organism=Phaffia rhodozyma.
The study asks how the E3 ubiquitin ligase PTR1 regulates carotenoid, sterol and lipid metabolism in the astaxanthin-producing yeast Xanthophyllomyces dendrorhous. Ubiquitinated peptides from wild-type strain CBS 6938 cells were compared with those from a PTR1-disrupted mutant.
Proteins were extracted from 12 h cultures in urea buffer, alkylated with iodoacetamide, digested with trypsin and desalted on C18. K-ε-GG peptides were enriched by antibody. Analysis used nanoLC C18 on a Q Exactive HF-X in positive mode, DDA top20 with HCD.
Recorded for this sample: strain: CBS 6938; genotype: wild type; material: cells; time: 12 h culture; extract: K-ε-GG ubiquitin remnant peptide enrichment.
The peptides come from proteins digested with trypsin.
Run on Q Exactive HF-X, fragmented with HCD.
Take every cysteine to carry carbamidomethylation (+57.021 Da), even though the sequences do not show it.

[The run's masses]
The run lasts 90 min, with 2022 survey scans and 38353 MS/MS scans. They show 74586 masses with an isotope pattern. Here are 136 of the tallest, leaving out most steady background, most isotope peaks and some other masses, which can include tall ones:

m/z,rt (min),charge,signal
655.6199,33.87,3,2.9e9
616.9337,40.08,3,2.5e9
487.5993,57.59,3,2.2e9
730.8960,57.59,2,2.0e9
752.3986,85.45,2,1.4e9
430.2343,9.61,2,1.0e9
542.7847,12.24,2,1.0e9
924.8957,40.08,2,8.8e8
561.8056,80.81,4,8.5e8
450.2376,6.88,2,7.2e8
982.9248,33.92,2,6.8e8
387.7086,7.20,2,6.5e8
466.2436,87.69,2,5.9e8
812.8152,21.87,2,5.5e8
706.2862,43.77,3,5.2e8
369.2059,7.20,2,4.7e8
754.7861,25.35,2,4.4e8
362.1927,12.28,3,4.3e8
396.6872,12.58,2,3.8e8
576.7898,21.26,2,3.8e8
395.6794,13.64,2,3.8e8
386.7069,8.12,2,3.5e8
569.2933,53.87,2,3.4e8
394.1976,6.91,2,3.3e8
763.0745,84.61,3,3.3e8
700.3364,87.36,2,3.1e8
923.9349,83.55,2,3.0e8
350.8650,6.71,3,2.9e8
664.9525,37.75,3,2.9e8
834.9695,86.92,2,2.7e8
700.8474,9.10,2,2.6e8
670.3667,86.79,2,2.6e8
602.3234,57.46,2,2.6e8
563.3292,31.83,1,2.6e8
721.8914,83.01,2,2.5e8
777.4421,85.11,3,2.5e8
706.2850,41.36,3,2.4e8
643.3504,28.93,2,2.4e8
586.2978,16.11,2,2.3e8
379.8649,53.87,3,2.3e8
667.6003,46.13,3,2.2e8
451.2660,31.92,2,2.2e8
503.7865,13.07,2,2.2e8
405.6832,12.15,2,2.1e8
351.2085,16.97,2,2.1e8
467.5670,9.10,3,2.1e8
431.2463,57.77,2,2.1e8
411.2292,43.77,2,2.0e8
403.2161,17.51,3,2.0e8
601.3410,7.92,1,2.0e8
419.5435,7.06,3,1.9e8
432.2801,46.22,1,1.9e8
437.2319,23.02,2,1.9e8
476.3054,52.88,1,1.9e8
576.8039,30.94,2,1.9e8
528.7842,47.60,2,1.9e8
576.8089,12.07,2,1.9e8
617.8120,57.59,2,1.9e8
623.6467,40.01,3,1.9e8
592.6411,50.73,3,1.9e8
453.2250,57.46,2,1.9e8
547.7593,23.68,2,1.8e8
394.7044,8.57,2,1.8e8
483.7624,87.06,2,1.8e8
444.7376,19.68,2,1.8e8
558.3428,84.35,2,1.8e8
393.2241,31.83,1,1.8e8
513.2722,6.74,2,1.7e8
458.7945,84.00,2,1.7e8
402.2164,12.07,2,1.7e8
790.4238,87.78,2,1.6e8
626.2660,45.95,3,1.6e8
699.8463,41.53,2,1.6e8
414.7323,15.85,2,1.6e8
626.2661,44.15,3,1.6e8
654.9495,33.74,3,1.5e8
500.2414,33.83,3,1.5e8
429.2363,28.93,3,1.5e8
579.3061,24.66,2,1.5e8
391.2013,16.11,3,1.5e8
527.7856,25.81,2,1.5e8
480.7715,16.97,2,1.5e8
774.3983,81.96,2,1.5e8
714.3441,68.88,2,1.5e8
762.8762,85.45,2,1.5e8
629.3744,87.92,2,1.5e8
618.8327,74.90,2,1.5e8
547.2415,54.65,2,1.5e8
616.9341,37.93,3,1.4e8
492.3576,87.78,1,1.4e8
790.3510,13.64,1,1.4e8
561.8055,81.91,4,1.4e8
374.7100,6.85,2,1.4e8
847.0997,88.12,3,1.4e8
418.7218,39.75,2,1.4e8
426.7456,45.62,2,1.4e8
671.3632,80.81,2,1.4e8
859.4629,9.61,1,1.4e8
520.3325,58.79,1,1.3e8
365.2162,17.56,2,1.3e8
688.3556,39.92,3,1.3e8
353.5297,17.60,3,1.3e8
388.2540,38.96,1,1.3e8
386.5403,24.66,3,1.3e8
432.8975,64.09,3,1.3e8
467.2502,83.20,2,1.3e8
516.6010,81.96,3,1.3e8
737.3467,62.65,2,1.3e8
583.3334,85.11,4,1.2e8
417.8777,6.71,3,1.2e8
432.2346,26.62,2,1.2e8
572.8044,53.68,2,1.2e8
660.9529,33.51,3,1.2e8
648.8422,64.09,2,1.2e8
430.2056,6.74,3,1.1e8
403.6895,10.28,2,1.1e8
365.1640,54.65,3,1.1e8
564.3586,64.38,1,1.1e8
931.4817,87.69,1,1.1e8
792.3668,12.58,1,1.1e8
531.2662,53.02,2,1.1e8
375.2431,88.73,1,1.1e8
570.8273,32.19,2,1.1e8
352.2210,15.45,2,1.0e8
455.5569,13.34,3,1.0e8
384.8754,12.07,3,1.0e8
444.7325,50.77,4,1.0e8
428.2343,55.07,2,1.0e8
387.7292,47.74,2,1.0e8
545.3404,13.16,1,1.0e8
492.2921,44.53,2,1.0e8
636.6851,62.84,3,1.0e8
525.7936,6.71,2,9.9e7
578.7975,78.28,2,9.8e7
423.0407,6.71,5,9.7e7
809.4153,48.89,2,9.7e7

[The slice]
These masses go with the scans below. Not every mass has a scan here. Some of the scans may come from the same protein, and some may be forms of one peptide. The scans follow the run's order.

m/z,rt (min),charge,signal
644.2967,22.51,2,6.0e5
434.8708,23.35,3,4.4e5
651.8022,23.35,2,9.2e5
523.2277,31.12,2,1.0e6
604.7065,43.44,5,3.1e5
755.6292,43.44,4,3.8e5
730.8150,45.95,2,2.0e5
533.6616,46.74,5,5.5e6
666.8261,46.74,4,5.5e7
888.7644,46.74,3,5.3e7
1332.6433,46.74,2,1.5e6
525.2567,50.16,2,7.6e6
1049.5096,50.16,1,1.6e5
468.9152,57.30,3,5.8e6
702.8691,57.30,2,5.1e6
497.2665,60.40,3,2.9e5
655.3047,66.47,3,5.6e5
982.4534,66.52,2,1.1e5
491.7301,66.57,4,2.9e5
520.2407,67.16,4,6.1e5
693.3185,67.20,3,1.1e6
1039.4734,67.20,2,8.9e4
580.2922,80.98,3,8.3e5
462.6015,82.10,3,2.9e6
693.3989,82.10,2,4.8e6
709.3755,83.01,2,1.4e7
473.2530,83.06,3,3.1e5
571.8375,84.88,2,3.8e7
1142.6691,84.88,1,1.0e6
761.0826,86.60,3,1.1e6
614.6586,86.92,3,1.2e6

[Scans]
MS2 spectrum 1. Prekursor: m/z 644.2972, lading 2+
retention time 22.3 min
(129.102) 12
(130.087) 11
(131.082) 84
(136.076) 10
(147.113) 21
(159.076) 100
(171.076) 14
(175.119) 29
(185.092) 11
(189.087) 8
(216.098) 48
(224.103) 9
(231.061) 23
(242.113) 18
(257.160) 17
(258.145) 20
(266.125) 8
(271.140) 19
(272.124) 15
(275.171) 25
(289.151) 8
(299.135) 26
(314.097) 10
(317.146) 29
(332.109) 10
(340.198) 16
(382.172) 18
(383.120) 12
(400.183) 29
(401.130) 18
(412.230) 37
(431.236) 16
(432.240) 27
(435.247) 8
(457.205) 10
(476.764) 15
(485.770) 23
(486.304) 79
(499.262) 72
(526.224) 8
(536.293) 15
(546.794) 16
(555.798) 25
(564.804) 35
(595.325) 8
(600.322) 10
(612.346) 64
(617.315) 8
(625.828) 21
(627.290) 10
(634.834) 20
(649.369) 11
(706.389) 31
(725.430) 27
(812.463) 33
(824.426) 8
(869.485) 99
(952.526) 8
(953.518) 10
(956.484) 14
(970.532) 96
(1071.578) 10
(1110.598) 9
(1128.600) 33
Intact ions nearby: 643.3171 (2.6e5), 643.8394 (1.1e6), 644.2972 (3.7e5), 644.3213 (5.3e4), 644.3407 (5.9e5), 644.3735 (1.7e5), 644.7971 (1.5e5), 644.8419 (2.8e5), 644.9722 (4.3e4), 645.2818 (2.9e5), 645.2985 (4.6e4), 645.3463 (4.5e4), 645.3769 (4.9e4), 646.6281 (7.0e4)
Annotation:
y_1-H2O: 129.102
y_1-NH3: 130.087
immonium Y: 136.076
y_1: 147.113
b_2: 231.061
b_3-H2O: 314.097
b_3: 332.109
b_4-H2O: 401.130
y_3: 486.304
y_4: 649.369
y_5: 706.389
y_7: 956.484
Best hit: DDTSYGYPK(gg)K - 0.99
From: G protein beta subunit-like protein (A0A0F7SLI5, Phaffia rhodozyma)

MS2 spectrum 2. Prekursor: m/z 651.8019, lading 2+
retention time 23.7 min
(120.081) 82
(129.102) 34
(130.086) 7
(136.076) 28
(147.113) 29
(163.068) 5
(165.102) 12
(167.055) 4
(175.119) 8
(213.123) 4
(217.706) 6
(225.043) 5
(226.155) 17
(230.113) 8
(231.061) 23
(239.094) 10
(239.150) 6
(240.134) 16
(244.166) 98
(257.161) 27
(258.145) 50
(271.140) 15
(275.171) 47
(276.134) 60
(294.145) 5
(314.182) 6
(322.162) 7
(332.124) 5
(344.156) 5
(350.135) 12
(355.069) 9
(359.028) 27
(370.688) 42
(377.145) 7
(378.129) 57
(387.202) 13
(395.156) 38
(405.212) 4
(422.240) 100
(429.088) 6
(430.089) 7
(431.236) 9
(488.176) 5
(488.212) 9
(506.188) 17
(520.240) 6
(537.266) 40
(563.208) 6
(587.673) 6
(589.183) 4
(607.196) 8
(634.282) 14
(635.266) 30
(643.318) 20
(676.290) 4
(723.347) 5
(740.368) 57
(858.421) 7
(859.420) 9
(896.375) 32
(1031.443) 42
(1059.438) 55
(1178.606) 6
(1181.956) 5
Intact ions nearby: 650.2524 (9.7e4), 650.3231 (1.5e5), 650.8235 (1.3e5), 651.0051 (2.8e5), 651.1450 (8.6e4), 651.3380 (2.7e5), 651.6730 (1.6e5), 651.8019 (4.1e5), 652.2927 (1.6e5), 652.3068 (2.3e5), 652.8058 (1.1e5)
Annotation:
y_1-H2O: 129.102
y_1-NH3: 130.086
immonium Y: 136.076
y_1: 147.113
y_2-H2O: 226.155
y_2: 244.166
b_4: 488.212
b_6: 676.290
b_8: 896.375
a_9: 1031.443
b_9: 1059.438
Best hit: TRDDTSYGYPK - 0.99
From: G protein beta subunit-like protein (A0A0F7SLI5, Phaffia rhodozyma)

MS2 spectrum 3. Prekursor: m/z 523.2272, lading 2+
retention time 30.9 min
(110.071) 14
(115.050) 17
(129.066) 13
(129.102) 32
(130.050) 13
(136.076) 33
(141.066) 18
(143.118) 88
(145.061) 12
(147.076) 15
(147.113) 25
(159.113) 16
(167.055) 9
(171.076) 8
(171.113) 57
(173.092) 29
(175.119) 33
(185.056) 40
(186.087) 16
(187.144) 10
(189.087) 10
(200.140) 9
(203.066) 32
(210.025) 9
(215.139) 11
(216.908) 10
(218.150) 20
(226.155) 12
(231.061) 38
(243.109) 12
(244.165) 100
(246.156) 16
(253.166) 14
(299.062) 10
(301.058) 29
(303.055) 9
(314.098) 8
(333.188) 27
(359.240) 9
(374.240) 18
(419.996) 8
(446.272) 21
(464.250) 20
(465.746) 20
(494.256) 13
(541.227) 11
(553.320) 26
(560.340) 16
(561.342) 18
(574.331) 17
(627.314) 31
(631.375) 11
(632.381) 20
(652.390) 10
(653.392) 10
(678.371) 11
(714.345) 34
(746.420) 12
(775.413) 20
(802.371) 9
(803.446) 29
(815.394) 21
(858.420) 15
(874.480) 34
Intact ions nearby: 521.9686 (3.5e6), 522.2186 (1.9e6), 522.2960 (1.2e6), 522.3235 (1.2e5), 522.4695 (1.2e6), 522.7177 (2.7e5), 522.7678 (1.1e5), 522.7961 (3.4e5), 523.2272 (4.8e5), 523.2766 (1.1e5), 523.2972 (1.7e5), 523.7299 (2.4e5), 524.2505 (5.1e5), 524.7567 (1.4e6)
Compared with scan 2, this peptide measures about 257.15 Da lighter. The peaks in common include scan 2's y_1 and y_2. Moved by the same mass: that scan's b_4 to 231.061 (b_2 here).
Annotation:
y_1-H2O: 129.102
immonium Y: 136.076
y_1: 147.113
a_2: 203.066
y_2-H2O: 226.155
b_2: 231.061
y_2: 244.165
b_3-H2O: 314.098
y_4: 464.250
y_5: 627.314
y_6: 714.345
y_7: 815.394
Best hit: DDTSYGYPK - 0.99
From: G protein beta subunit-like protein (A0A0F7SLI5, Phaffia rhodozyma)

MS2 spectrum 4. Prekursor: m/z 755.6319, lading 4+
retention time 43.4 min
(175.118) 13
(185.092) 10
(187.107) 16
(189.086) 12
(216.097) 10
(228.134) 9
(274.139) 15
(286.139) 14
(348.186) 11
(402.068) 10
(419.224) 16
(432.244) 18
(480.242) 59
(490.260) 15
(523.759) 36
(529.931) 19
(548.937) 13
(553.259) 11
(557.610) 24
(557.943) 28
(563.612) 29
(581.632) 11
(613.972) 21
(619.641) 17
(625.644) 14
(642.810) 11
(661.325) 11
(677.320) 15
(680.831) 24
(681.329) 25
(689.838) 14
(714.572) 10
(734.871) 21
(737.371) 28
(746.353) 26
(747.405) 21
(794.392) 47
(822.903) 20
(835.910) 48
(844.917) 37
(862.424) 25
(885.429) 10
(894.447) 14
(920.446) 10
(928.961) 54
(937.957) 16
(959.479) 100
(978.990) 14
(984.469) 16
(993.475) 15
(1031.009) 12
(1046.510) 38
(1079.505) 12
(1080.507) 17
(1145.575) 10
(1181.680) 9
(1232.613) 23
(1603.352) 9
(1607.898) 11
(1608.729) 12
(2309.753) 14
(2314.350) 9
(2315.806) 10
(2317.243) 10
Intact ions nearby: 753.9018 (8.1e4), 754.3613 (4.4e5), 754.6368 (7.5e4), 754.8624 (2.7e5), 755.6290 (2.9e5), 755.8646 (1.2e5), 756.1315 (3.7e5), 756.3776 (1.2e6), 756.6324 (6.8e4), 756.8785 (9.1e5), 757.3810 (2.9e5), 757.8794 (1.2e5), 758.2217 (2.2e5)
Annotation:
internal-SP: 185.092
y_2-NH3: 187.107
internal-TN: 216.097
internal-IN: 228.134
internal-SVS: 274.139
y_4: 348.186
y_5: 419.224
y_11(2+): 480.242
y_6: 490.260
y_12(2+): 523.759
b_13(3+): 529.931
b_14(3+): 563.612
b_16(3+): 625.644
b_11(2+): 680.831
b_11(2+) 13C: 681.329
b_12(2+): 737.371
y_9: 747.405
b_13(2+): 794.392
b_14-H2O(2+): 835.910
b_14(2+): 844.917
y_10: 862.424
b_7-NH3: 885.429
b_15(2+): 894.447
b_26(3+): 920.446
b_16-H2O(2+): 928.961
b_16(2+): 937.957
y_11: 959.479
b_17-NH3(2+): 978.990
b_18(2+): 1031.009
y_12: 1046.510
y_13: 1145.575
y_14: 1232.613
Best hit: LK(gg)TNHHGHTGYINTVSVSPDGSLAASGGK - 0.99
From: G protein beta subunit-like protein (A0A0F7SLI5, Phaffia rhodozyma)

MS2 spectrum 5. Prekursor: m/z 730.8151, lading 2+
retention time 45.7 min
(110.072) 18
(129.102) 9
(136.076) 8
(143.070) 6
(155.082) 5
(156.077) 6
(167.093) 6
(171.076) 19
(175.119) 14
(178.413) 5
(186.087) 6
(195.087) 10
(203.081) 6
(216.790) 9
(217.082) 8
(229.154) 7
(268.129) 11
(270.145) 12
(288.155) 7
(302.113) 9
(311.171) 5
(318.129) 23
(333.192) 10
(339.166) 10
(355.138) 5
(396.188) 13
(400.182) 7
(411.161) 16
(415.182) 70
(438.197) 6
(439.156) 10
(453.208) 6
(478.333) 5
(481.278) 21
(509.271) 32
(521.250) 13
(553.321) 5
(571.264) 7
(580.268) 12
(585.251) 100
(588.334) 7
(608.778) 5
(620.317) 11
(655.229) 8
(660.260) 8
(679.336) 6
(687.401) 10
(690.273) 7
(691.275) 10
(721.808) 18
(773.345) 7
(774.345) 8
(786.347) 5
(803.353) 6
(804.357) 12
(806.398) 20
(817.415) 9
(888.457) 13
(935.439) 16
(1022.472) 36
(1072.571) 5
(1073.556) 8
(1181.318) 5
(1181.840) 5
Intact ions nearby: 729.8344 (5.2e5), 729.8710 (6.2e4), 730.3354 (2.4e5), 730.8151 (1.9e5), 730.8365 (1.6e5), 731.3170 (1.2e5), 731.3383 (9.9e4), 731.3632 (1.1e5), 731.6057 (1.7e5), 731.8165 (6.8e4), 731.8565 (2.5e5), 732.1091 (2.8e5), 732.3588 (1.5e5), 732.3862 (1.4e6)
Annotation:
immonium H: 110.072
y_1: 175.119
a_2: 217.082
a_4: 411.161
b_4: 439.156
y_4: 521.250
y_9-H2O(2+): 571.264
y_9(2+): 580.268
y_10(2+): 608.778
y_5: 620.317
b_6: 655.229
prec-H2O(2+): 721.808
y_6: 806.398
y_7: 935.439
y_8: 1022.472
Best hit: DEGHSEWVSCVR - 0.99
From: G protein beta subunit-like protein (A0A0F7SLI5, Phaffia rhodozyma)

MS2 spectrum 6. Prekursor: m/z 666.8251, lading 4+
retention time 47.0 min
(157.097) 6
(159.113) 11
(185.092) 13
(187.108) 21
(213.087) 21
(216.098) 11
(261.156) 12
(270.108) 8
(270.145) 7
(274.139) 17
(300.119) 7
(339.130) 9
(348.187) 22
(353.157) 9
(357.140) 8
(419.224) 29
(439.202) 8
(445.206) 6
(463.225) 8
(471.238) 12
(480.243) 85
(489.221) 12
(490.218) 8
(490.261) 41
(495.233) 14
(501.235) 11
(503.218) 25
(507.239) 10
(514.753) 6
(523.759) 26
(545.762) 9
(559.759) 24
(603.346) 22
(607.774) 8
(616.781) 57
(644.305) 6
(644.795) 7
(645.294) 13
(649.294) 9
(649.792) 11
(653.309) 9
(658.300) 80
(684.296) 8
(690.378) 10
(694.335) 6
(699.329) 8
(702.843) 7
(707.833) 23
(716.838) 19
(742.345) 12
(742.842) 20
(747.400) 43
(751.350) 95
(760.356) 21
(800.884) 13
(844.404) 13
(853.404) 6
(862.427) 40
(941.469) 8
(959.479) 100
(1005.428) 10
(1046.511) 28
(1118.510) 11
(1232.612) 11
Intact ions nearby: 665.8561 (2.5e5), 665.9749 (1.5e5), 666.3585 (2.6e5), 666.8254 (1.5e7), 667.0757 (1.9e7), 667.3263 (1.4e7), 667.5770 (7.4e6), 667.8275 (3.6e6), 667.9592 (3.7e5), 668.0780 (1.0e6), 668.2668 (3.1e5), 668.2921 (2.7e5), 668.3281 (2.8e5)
Compared with scan 4, this peptide measures about 355.23 Da lighter. The peaks in common include scan 4's y_6, y_9, y_10, y_11, y_11(2+), y_12, y_12(2+) and y_14. Moved by the same mass, divided by the ion's charge: that scan's b_11(2+) to 503.218 (b_9(2+) here), b_12(2+) to 559.759 (b_10(2+) here), b_13(2+) to 616.781 (b_11(2+) here), b_14(3+) to 445.206 (b_12(3+) here), b_15(2+) to 716.838 (b_13(2+) here).
Annotation:
internal-SP-CO: 157.097
internal-SP: 185.092
y_2-NH3: 187.108
internal-PD: 213.087
b_2: 216.098
y_3: 261.156
internal-PDG: 270.108
internal-SVS: 274.139
internal-SPD: 300.119
y_4: 348.187
b_3: 353.157
internal-SPDG: 357.140
y_5: 419.224
b_12(3+): 445.206
y_11-H2O(2+): 471.238
y_11(2+): 480.243
b_4: 490.218
y_6: 490.261
b_9(2+): 503.218
b_14(3+): 507.239
y_12-H2O(2+): 514.753
y_12(2+): 523.759
b_10(2+): 559.759
y_7: 603.346
b_11-H2O(2+): 607.774
b_11(2+): 616.781
b_12-H2O(2+): 658.300
b_6: 684.296
y_8: 690.378
b_13-H2O(2+): 707.833
b_13(2+): 716.838
y_9: 747.400
b_14-H2O(2+): 751.350
b_14(2+): 760.356
b_15-H2O(2+): 800.884
b_16(2+): 853.404
y_10: 862.427
y_11-H2O: 941.469
y_11: 959.479
b_9: 1005.428
y_12: 1046.511
b_10: 1118.510
y_14: 1232.612
Best hit: TNHHGHTGYINTVSVSPDGSLAASGGK - 0.99
From: G protein beta subunit-like protein (A0A0F7SLI5, Phaffia rhodozyma)

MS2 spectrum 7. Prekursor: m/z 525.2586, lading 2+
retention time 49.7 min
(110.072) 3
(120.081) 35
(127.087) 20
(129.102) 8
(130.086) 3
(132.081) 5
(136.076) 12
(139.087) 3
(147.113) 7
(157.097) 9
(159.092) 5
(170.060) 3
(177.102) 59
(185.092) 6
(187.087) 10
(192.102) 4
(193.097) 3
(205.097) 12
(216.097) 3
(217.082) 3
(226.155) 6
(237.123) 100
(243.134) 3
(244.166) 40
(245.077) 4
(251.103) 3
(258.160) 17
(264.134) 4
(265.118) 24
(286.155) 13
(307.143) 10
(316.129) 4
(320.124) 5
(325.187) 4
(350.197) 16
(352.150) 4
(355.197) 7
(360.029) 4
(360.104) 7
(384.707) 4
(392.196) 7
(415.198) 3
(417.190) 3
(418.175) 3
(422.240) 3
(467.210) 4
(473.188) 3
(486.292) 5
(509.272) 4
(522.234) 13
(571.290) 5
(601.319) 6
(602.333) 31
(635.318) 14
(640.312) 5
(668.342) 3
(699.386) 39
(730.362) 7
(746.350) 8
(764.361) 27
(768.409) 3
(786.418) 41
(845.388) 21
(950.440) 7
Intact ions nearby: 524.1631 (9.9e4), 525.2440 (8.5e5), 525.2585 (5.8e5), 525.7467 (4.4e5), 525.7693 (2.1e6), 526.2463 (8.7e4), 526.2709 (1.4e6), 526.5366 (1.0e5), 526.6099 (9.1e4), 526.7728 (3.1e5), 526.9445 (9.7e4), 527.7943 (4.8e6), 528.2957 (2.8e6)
Annotation:
y_1-H2O: 129.102
y_1-NH3: 130.086
y_1: 147.113
immonium W: 159.092
a_2: 258.160
b_2: 286.155
y_2: 307.143
b_3: 415.198
y_3-H2O: 417.190
y_3-NH3: 418.175
y_7-NH3(2+): 467.210
y_4: 522.234
y_5: 635.318
y_6-H2O: 746.350
y_6: 764.361
y_7: 950.440
Best hit: VWELSQCK - 0.99
From: G protein beta subunit-like protein (A0A0F7SLI5, Phaffia rhodozyma)
Likely co-fragmented peptide: GFDEDLEPK, 2+, precursor 525.24. Ions: b_2 205.097, y_2 244.166, b_3 320.124, y_4 486.292, y_5 601.319, y_6 730.362, y_7 845.388

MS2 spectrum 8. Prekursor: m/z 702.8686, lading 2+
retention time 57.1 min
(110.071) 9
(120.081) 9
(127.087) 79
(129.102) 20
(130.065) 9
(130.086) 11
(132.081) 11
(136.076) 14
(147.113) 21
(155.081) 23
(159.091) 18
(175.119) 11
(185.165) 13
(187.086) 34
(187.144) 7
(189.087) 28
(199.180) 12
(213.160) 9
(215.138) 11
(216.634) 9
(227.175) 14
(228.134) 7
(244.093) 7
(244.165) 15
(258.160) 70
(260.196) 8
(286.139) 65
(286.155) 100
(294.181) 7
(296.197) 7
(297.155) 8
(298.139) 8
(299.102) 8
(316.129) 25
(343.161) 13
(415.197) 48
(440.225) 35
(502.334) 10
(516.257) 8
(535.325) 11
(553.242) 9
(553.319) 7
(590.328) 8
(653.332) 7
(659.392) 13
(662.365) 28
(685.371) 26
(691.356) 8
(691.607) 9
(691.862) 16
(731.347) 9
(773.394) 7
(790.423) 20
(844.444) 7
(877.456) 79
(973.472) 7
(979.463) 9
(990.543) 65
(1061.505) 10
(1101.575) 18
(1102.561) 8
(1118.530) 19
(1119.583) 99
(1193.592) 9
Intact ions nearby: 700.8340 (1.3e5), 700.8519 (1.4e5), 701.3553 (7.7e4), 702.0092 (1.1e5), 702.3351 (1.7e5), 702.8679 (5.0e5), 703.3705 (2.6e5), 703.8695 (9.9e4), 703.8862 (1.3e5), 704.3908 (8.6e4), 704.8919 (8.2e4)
Against scan 7, this peptide measures about 355.22 Da heavier. Recurring here: that scan's b_2, b_3 and y_1. Shifted by that mass: scan 7's y_2 to 662.365 (y_4 here), y_4 to 877.456 (y_6 here), y_5 to 990.543 (y_7 here), y_6 to 1119.583 (y_8 here).
Annotation:
y_1-H2O: 129.102
y_1-NH3: 130.086
y_1: 147.113
immonium W: 159.091
a_2: 258.160
y_2: 260.196
b_2: 286.155
internal-WE: 316.129
b_3: 415.197
y_3: 502.334
internal-CK(gg)L: 516.257
y_9(2+): 653.332
y_4: 662.365
y_5-NH3: 773.394
y_5: 790.423
y_6: 877.456
y_7: 990.543
y_8-H2O: 1101.575
y_8-NH3: 1102.561
y_8: 1119.583
Best hit: VWELSQCK(gg)LK - 0.99
From: G protein beta subunit-like protein (A0A0F7SLI5, Phaffia rhodozyma)

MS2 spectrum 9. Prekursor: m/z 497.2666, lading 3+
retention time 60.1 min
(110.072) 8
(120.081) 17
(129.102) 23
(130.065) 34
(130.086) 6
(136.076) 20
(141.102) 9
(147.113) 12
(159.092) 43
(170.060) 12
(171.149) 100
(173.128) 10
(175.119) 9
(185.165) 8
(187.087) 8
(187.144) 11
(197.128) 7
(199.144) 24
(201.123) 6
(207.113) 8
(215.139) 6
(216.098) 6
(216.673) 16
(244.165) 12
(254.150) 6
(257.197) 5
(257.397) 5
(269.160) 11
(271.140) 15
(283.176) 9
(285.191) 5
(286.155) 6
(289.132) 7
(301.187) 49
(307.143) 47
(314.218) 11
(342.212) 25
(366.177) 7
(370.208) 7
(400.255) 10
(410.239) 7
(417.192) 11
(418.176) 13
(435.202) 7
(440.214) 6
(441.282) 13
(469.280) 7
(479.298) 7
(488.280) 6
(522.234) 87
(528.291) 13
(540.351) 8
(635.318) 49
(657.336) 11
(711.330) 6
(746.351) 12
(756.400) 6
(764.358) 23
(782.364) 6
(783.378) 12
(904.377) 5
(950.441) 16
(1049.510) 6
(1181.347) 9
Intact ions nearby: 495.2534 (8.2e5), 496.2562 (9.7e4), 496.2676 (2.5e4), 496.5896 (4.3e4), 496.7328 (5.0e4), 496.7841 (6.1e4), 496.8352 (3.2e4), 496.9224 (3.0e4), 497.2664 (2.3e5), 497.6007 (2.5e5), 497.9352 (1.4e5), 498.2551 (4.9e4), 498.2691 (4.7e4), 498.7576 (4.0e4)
Against scan 7, the neutral mass is about 440.28 Da heavier. Shared peaks include that scan's y_1, y_2, y_4, y_5, y_6 and y_7.
Annotation:
y_1-H2O: 129.102
y_1-NH3: 130.086
y_1: 147.113
immonium W: 159.092
a_2: 171.149
internal-LS-CO: 173.128
b_2: 199.144
internal-LS: 201.123
internal-SQ: 216.098
internal-VW: 286.155
y_2-H2O: 289.132
y_2: 307.143
internal-VK(gg)-CO: 314.218
internal-VK(gg): 342.212
y_3-H2O: 417.192
y_3-NH3: 418.176
y_3: 435.202
b_3: 441.282
y_4: 522.234
internal-K(gg)VW: 528.291
b_4: 540.351
y_5: 635.318
internal-K(gg)VWE: 657.336
y_6-H2O: 746.351
y_6: 764.358
y_7: 950.441
y_8: 1049.510
Best hit: VVK(gg)VWELSQCK - 0.99
From: G protein beta subunit-like protein (A0A0F7SLI5, Phaffia rhodozyma)

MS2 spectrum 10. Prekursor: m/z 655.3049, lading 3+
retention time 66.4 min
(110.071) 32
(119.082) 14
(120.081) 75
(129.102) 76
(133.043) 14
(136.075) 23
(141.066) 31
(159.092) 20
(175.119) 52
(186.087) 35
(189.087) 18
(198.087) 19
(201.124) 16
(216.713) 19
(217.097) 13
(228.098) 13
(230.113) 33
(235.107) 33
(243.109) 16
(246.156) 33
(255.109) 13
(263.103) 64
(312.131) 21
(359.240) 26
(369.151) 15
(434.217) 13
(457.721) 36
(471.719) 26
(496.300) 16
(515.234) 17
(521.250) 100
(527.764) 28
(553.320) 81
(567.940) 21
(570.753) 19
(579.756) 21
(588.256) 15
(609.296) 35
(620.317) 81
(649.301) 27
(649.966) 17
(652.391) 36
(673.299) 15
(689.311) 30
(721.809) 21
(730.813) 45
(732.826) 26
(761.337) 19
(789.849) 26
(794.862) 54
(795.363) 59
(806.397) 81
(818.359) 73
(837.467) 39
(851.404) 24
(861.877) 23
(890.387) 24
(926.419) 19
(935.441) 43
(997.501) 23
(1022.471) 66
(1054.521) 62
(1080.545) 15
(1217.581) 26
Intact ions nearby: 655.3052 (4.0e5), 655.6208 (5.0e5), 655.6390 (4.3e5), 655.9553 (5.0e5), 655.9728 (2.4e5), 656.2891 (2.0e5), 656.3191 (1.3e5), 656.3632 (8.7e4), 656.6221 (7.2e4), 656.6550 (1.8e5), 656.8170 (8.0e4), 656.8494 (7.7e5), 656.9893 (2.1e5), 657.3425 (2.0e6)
Against scan 5, this peptide measures about 503.28 Da heavier. The peaks in common include that scan's y_1, y_4, y_5, y_6, y_7 and y_8.
Annotation:
immonium H: 110.071
immonium F: 120.081
immonium C(cam): 133.043
immonium W: 159.092
y_1: 175.119
a_2: 235.107
b_2: 263.103
y_3: 434.217
b_8(2+): 471.719
b_9(2+): 515.234
y_4: 521.250
y_14(3+): 567.940
b_10-H2O(2+): 570.753
b_10(2+): 579.756
y_5: 620.317
prec-H2O(3+): 649.301
y_11(2+): 673.299
y_12-H2O(2+): 721.809
y_12(2+): 730.813
y_13(2+): 794.862
y_13(2+) 13C: 795.363
y_6: 806.397
y_14(2+): 851.404
y_7: 935.441
y_8: 1022.471
Best hit: FDIKDEGHSEWVSCVR - 0.99
From: G protein beta subunit-like protein (A0A0F7SLI5, Phaffia rhodozyma)
Likely co-fragmented peptide: GGAGSGGGSCYGCGQVGHLAR, 3+, precursor 655.62. Ions: b_3 186.087, b_4 243.109, y_2 246.156, y_3 359.240, y_4 496.300, y_5 553.320, y_6 652.391, y_8 837.467, y_9 997.501, y_10 1054.521, y_11 1217.581

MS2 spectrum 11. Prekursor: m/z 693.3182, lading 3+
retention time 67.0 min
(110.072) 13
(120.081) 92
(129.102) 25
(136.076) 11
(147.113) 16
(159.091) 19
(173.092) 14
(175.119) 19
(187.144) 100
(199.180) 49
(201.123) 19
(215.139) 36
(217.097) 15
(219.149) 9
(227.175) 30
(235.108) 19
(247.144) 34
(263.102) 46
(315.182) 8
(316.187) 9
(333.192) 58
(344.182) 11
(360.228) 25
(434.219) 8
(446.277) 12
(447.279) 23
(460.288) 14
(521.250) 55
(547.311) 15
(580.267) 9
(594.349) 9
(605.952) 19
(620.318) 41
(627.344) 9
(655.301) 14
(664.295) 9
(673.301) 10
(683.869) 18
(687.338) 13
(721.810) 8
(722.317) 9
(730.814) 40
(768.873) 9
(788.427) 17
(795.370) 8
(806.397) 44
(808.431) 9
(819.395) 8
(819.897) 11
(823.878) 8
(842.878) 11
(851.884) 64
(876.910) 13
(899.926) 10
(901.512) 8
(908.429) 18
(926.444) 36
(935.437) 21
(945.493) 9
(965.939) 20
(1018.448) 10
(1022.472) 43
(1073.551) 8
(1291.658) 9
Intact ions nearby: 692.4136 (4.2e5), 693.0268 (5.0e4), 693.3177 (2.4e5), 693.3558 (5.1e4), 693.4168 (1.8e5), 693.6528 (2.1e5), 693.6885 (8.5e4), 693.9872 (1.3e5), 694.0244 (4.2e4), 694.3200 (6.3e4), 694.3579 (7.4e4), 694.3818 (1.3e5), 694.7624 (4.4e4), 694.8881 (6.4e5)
Against scan 10, this peptide measures about 114.04 Da heavier. The peaks in common include that scan's y_3, y_4, y_5, y_6, y_7, y_8, y_11(2+) and y_12(2+). Moved by the same mass, divided by the ion's charge: scan 10's y_13(2+) to 851.884, y_14(2+) to 908.429, y_14(3+) to 605.952.
Annotation:
immonium H: 110.072
immonium F: 120.081
immonium W: 159.091
y_1: 175.119
a_2: 235.108
b_2: 263.102
y_3: 434.219
y_4: 521.250
y_9(2+): 580.267
y_14(3+): 605.952
y_5: 620.318
y_11-H2O(2+): 664.295
y_11(2+): 673.301
y_12-H2O(2+): 721.810
y_12-H2O(2+) 13C: 722.317
y_12(2+): 730.814
y_6: 806.397
y_13-H2O(2+): 842.878
y_13(2+): 851.884
y_14(2+): 908.429
y_7: 935.437
y_15(2+): 965.939
y_8: 1022.472
Best hit: FDIK(gg)DEGHSEWVSCVR - 0.99
From: G protein beta subunit-like protein (A0A0F7SLI5, Phaffia rhodozyma)

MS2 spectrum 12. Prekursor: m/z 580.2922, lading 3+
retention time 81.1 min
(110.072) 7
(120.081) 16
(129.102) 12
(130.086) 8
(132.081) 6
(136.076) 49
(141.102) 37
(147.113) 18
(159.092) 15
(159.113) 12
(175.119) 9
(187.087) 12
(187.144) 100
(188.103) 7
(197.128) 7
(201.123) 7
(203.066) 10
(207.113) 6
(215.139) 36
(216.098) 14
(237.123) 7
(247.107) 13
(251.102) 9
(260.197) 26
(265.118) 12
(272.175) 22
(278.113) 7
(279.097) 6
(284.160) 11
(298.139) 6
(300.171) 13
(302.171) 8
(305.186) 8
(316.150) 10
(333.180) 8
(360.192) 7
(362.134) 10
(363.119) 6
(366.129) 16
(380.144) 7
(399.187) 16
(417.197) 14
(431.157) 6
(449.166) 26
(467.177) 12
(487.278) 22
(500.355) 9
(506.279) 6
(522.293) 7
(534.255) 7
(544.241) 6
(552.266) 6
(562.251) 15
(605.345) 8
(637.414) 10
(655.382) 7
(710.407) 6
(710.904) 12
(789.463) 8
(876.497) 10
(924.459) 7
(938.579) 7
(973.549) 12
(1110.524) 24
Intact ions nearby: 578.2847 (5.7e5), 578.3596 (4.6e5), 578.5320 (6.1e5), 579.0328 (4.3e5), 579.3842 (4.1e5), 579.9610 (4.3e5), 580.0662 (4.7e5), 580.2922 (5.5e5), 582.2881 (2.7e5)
Annotation:
immonium F: 120.081
y_1-H2O: 129.102
y_1-NH3: 130.086
y_1: 147.113
immonium W: 159.092
y_2: 260.197
a_2: 272.175
b_2: 300.171
y_4: 522.293
y_6: 924.459
y_8: 1110.524
Best hit: LWNTLGECK(gg)FDIK selected as M+1 - 0.85
From: G protein beta subunit-like protein (A0A0F7SLI5, Phaffia rhodozyma)

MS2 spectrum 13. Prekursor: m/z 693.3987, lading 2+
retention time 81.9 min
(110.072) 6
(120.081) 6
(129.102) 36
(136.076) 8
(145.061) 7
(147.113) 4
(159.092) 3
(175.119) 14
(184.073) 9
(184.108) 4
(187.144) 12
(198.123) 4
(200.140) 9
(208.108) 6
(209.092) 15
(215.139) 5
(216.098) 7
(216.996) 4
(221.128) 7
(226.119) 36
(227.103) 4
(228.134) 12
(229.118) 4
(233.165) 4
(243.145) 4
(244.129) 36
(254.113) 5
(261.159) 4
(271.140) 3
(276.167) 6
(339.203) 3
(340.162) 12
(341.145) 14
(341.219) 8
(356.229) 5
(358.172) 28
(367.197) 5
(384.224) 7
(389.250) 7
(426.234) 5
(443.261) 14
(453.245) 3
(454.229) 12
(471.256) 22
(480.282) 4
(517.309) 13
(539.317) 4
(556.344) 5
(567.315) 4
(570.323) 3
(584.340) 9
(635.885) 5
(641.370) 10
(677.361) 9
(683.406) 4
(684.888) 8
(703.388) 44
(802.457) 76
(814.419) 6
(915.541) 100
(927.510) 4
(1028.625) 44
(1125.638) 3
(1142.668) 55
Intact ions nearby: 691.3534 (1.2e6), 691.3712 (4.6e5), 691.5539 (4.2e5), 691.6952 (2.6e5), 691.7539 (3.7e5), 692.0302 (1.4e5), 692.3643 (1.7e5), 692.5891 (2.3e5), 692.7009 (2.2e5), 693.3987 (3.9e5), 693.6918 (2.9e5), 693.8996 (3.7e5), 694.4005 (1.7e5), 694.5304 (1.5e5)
Annotation:
immonium W: 159.092
y_1: 175.119
internal-LT-CO: 187.144
internal-NI-CO: 200.140
internal-LT: 215.139
b_2-H2O: 226.119
b_2-NH3: 227.103
internal-NI: 228.134
internal-KN: 243.145
b_2: 244.129
y_2: 276.167
b_3-H2O: 340.162
b_3-NH3: 341.145
internal-NII: 341.219
internal-KNI: 356.229
b_3: 358.172
y_3: 389.250
a_4: 443.261
b_4-H2O: 453.245
b_4-NH3: 454.229
b_4: 471.256
y_4: 517.309
a_5: 556.344
b_5-NH3: 567.315
b_5: 584.340
y_10(2+): 635.885
b_6: 683.406
prec-NH3(2+): 684.888
y_5: 703.388
y_6: 802.457
y_7: 915.541
y_8: 1028.625
y_9-NH3: 1125.638
y_9: 1142.668
Best hit: DKNIIVWQLTR - 0.99
From: G protein beta subunit-like protein (A0A0F7SLI5, Phaffia rhodozyma)

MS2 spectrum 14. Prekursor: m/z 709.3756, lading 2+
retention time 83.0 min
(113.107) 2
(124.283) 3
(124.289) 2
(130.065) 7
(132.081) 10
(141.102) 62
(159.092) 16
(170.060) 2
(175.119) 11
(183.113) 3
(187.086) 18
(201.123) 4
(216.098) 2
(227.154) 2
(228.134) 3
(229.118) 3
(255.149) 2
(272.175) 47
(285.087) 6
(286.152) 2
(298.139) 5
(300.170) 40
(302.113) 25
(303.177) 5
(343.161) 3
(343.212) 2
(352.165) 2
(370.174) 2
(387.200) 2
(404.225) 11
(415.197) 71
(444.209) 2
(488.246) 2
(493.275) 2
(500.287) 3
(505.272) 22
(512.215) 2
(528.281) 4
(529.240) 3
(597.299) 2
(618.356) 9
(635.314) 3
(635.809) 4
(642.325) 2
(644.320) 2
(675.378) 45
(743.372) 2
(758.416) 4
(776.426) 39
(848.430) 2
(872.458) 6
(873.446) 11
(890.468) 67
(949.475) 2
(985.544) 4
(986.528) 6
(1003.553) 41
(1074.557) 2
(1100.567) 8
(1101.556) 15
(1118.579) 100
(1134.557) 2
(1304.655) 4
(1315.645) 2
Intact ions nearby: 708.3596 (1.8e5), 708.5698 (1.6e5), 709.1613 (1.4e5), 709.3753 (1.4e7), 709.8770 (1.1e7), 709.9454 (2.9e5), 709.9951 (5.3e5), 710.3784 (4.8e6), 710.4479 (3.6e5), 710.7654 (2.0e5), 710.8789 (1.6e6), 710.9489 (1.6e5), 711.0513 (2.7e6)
Annotation:
immonium W: 159.092
y_1: 175.119
internal-DL-CO: 201.123
internal-NT: 216.098
internal-LN: 228.134
internal-DL: 229.118
a_2: 272.175
y_2-NH3: 286.152
b_2: 300.170
internal-WD: 302.113
y_2: 303.177
internal-DLN: 343.161
a_3: 387.200
y_3: 404.225
b_3: 415.197
internal-DLNT: 444.209
y_4-NH3: 488.246
y_9-H2O(2+): 493.275
a_4: 500.287
y_4: 505.272
b_4: 528.281
internal-WDLN: 529.240
y_5: 618.356
b_5: 642.325
y_11-NH3(2+): 644.320
y_6: 675.378
b_6: 743.372
y_7-H2O: 758.416
y_7: 776.426
y_8-H2O: 872.458
y_8-NH3: 873.446
y_8: 890.468
y_9-H2O: 985.544
y_9-NH3: 986.528
y_9: 1003.553
y_10-H2O: 1100.567
y_10-NH3: 1101.556
y_10: 1118.579
y_11: 1304.655
Best hit: LWDLNTGLTTQR - 0.99
From: G protein beta subunit-like protein (A0A0F7SLI5, Phaffia rhodozyma)

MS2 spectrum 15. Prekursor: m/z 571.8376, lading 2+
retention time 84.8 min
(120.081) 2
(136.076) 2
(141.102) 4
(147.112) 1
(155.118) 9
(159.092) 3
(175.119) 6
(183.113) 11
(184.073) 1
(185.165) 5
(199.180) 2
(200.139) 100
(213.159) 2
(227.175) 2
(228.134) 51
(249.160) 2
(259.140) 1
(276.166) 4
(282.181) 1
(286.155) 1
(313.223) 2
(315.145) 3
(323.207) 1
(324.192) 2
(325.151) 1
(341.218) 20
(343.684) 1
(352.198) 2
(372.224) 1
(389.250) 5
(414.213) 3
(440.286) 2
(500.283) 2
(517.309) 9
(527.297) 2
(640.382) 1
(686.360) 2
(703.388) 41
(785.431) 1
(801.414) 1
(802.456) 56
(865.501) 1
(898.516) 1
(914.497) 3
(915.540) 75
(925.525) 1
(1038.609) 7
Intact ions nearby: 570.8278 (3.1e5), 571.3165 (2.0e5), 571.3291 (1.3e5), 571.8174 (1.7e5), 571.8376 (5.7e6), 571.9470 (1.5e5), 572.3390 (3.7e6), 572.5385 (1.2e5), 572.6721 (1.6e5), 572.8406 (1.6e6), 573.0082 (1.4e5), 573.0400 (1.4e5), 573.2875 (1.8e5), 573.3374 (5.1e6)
Against scan 13, this peptide measures about 243.12 Da lighter. Recurring here: scan 13's y_1, y_2, y_3, y_4, y_5, y_6 and y_7. Shifted by that mass: that scan's b_4 to 228.134 (b_2 here), b_5 to 341.218 (b_3 here), b_6 to 440.286 (b_4 here).
Annotation:
immonium W: 159.092
y_1: 175.119
internal-IV-CO: 185.165
internal-II-CO: 199.180
a_2: 200.139
internal-IV: 213.159
internal-II: 227.175
b_2: 228.134
y_2-NH3: 259.140
y_2: 276.166
internal-VW: 286.155
a_3: 313.223
internal-WQ: 315.145
b_3-H2O: 323.207
b_3-NH3: 324.192
b_3: 341.218
y_5-NH3(2+): 343.684
y_5(2+): 352.198
y_3-NH3: 372.224
y_3: 389.250
internal-VWQ: 414.213
b_4: 440.286
y_4-NH3: 500.283
y_4: 517.309
internal-IVWQ: 527.297
y_5-NH3: 686.360
y_5: 703.388
y_6-NH3: 785.431
y_6: 802.456
y_7-NH3: 898.516
y_7: 915.540
Best hit: NIIVWQLTR - 0.99
From: G protein beta subunit-like protein (A0A0F7SLI5, Phaffia rhodozyma)

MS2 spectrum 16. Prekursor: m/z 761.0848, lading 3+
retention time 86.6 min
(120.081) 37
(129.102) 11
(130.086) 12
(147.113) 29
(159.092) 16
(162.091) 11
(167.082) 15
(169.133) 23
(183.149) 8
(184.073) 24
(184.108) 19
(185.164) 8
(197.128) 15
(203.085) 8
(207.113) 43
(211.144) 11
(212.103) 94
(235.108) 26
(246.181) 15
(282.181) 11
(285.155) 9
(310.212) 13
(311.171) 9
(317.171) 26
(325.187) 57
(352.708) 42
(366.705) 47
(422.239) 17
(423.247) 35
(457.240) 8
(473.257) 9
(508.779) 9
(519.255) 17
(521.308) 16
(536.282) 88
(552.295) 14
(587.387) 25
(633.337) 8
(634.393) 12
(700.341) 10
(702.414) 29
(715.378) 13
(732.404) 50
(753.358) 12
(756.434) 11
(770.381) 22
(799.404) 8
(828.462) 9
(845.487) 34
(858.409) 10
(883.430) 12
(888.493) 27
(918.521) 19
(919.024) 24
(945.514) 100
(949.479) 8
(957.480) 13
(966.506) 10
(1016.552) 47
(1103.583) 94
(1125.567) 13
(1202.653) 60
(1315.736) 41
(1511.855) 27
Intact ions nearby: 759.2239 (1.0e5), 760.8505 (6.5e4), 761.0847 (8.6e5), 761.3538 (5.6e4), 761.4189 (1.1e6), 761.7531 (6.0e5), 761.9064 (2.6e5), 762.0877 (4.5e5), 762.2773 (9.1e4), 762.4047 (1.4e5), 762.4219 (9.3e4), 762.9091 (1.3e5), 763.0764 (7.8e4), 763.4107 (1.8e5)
Annotation:
immonium F: 120.081
y_1-H2O: 129.102
y_1-NH3: 130.086
y_1: 147.113
immonium W: 159.092
internal-PV-CO: 169.133
internal-PL-CO: 183.149
internal-PN-CO: 184.108
internal-PV: 197.128
a_2: 207.113
internal-PL: 211.144
internal-PN: 212.103
b_2: 235.108
y_2: 246.181
internal-PVI: 310.212
internal-NPV: 311.171
internal-NPL: 325.187
internal-PNPL: 422.239
internal-DK(gg)V: 457.240
y_7(2+): 473.257
y_8(2+): 508.779
internal-PLNPV: 521.308
internal-PNPLN: 536.282
y_9(2+): 552.295
y_4: 587.387
internal-PNPLNP: 633.337
internal-PLNPVI: 634.393
y_5: 702.414
b_7-NH3: 753.358
y_13(2+): 756.434
b_7: 770.381
y_6: 888.493
y_16(2+): 918.521
y_16(2+) 13C: 919.024
y_7: 945.514
b_9-NH3: 949.479
b_9: 966.506
y_8: 1016.552
y_9: 1103.583
y_10: 1202.653
y_11: 1315.736
y_13: 1511.855
Best hit: FSPNPLNPVIVSAGWDK(gg)VVK - 0.99
From: G protein beta subunit-like protein (A0A0F7SLI5, Phaffia rhodozyma)

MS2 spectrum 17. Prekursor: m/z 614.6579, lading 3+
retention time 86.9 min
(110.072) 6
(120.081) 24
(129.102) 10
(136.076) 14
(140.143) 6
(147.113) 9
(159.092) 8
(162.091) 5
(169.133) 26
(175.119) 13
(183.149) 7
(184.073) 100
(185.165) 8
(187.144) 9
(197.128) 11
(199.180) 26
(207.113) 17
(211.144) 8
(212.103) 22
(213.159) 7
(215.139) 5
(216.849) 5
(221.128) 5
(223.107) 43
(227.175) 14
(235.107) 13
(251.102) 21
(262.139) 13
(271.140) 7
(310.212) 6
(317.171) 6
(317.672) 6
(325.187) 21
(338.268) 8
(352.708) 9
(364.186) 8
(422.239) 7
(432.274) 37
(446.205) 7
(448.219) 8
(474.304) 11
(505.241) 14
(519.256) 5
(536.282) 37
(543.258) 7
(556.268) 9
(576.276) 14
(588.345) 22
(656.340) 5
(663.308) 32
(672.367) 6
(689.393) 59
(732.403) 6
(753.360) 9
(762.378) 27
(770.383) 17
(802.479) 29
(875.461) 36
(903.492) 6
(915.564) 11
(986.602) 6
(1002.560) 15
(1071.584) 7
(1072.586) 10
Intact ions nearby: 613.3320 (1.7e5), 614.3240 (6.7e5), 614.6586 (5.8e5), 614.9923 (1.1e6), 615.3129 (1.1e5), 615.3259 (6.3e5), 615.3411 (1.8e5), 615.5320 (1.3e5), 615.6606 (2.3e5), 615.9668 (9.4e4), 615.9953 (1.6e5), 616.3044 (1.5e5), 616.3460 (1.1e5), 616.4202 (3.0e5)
Annotation:
immonium F: 120.081
y_1-H2O: 129.102
y_1: 147.113
immonium W: 159.092
a_2: 207.113
b_2: 235.107
y_2: 262.139
internal-PVI: 310.212
internal-NPL: 325.187
internal-PNPL: 422.239
b_4: 446.205
y_3: 448.219
y_4: 505.241
internal-PNPLN: 536.282
b_5: 543.258
y_5: 576.276
b_6: 656.340
y_6: 663.308
b_7-NH3: 753.360
y_7: 762.378
b_7: 770.383
y_8: 875.461
y_10: 1071.584
y_10 13C: 1072.586
Best hit: FSPNPLNPVIVSAGWDK selected as M+1 - 0.99
From: G protein beta subunit-like protein (A0A0F7SLI5, Phaffia rhodozyma)

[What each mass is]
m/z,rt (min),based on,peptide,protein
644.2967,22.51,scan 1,DDTSYGYPK(gg)K,G protein beta subunit-like protein (A0A0F7SLI5)
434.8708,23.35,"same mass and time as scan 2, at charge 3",TRDDTSYGYPK,G protein beta subunit-like protein (A0A0F7SLI5)
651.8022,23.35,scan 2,TRDDTSYGYPK,G protein beta subunit-like protein (A0A0F7SLI5)
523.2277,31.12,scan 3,DDTSYGYPK,G protein beta subunit-like protein (A0A0F7SLI5)
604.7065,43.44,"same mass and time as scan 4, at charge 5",LK(gg)TNHHGHTGYINTVSVSPDGSLAASGGK,G protein beta subunit-like protein (A0A0F7SLI5)
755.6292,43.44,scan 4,LK(gg)TNHHGHTGYINTVSVSPDGSLAASGGK,G protein beta subunit-like protein (A0A0F7SLI5)
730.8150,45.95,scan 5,DEGHSEWVSCVR,G protein beta subunit-like protein (A0A0F7SLI5)
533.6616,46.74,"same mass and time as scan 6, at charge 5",TNHHGHTGYINTVSVSPDGSLAASGGK,G protein beta subunit-like protein (A0A0F7SLI5)
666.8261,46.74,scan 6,TNHHGHTGYINTVSVSPDGSLAASGGK,G protein beta subunit-like protein (A0A0F7SLI5)
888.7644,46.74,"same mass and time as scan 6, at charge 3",TNHHGHTGYINTVSVSPDGSLAASGGK,G protein beta subunit-like protein (A0A0F7SLI5)
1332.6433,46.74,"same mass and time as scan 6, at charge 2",TNHHGHTGYINTVSVSPDGSLAASGGK,G protein beta subunit-like protein (A0A0F7SLI5)
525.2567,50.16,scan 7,VWELSQCK,G protein beta subunit-like protein (A0A0F7SLI5)
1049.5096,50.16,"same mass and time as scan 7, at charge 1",VWELSQCK,G protein beta subunit-like protein (A0A0F7SLI5)
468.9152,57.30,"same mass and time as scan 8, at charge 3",VWELSQCK(gg)LK,G protein beta subunit-like protein (A0A0F7SLI5)
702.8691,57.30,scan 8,VWELSQCK(gg)LK,G protein beta subunit-like protein (A0A0F7SLI5)
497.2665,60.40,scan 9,VVK(gg)VWELSQCK,G protein beta subunit-like protein (A0A0F7SLI5)
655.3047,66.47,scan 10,FDIKDEGHSEWVSCVR,G protein beta subunit-like protein (A0A0F7SLI5)
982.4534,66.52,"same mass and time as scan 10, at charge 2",FDIKDEGHSEWVSCVR,G protein beta subunit-like protein (A0A0F7SLI5)
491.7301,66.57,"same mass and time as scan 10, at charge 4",FDIKDEGHSEWVSCVR,G protein beta subunit-like protein (A0A0F7SLI5)
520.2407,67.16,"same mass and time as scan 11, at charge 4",FDIK(gg)DEGHSEWVSCVR,G protein beta subunit-like protein (A0A0F7SLI5)
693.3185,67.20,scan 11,FDIK(gg)DEGHSEWVSCVR,G protein beta subunit-like protein (A0A0F7SLI5)
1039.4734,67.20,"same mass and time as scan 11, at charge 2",FDIK(gg)DEGHSEWVSCVR,G protein beta subunit-like protein (A0A0F7SLI5)
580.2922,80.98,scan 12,LWNTLGECK(gg)FDIK selected as M+1,G protein beta subunit-like protein (A0A0F7SLI5)
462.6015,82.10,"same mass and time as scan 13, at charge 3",DKNIIVWQLTR,G protein beta subunit-like protein (A0A0F7SLI5)
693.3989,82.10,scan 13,DKNIIVWQLTR,G protein beta subunit-like protein (A0A0F7SLI5)
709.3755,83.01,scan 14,LWDLNTGLTTQR,G protein beta subunit-like protein (A0A0F7SLI5)
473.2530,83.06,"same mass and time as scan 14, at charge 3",LWDLNTGLTTQR,G protein beta subunit-like protein (A0A0F7SLI5)
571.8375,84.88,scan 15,NIIVWQLTR,G protein beta subunit-like protein (A0A0F7SLI5)
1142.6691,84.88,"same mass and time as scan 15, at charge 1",NIIVWQLTR,G protein beta subunit-like protein (A0A0F7SLI5)
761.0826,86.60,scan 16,FSPNPLNPVIVSAGWDK(gg)VVK,G protein beta subunit-like protein (A0A0F7SLI5)
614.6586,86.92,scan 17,FSPNPLNPVIVSAGWDK selected as M+1,G protein beta subunit-like protein (A0A0F7SLI5)

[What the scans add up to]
- Scans 1, 2, 3, 4, 5, 6, 7, 8, 9, 10, 11, 12, 13, 14, 15, 16 and 17: 16 peptides of G protein beta subunit-like protein (A0A0F7SLI5, Phaffia rhodozyma). These scans cover residues 66-86, 118-129 and 160-241 of its 337 residues.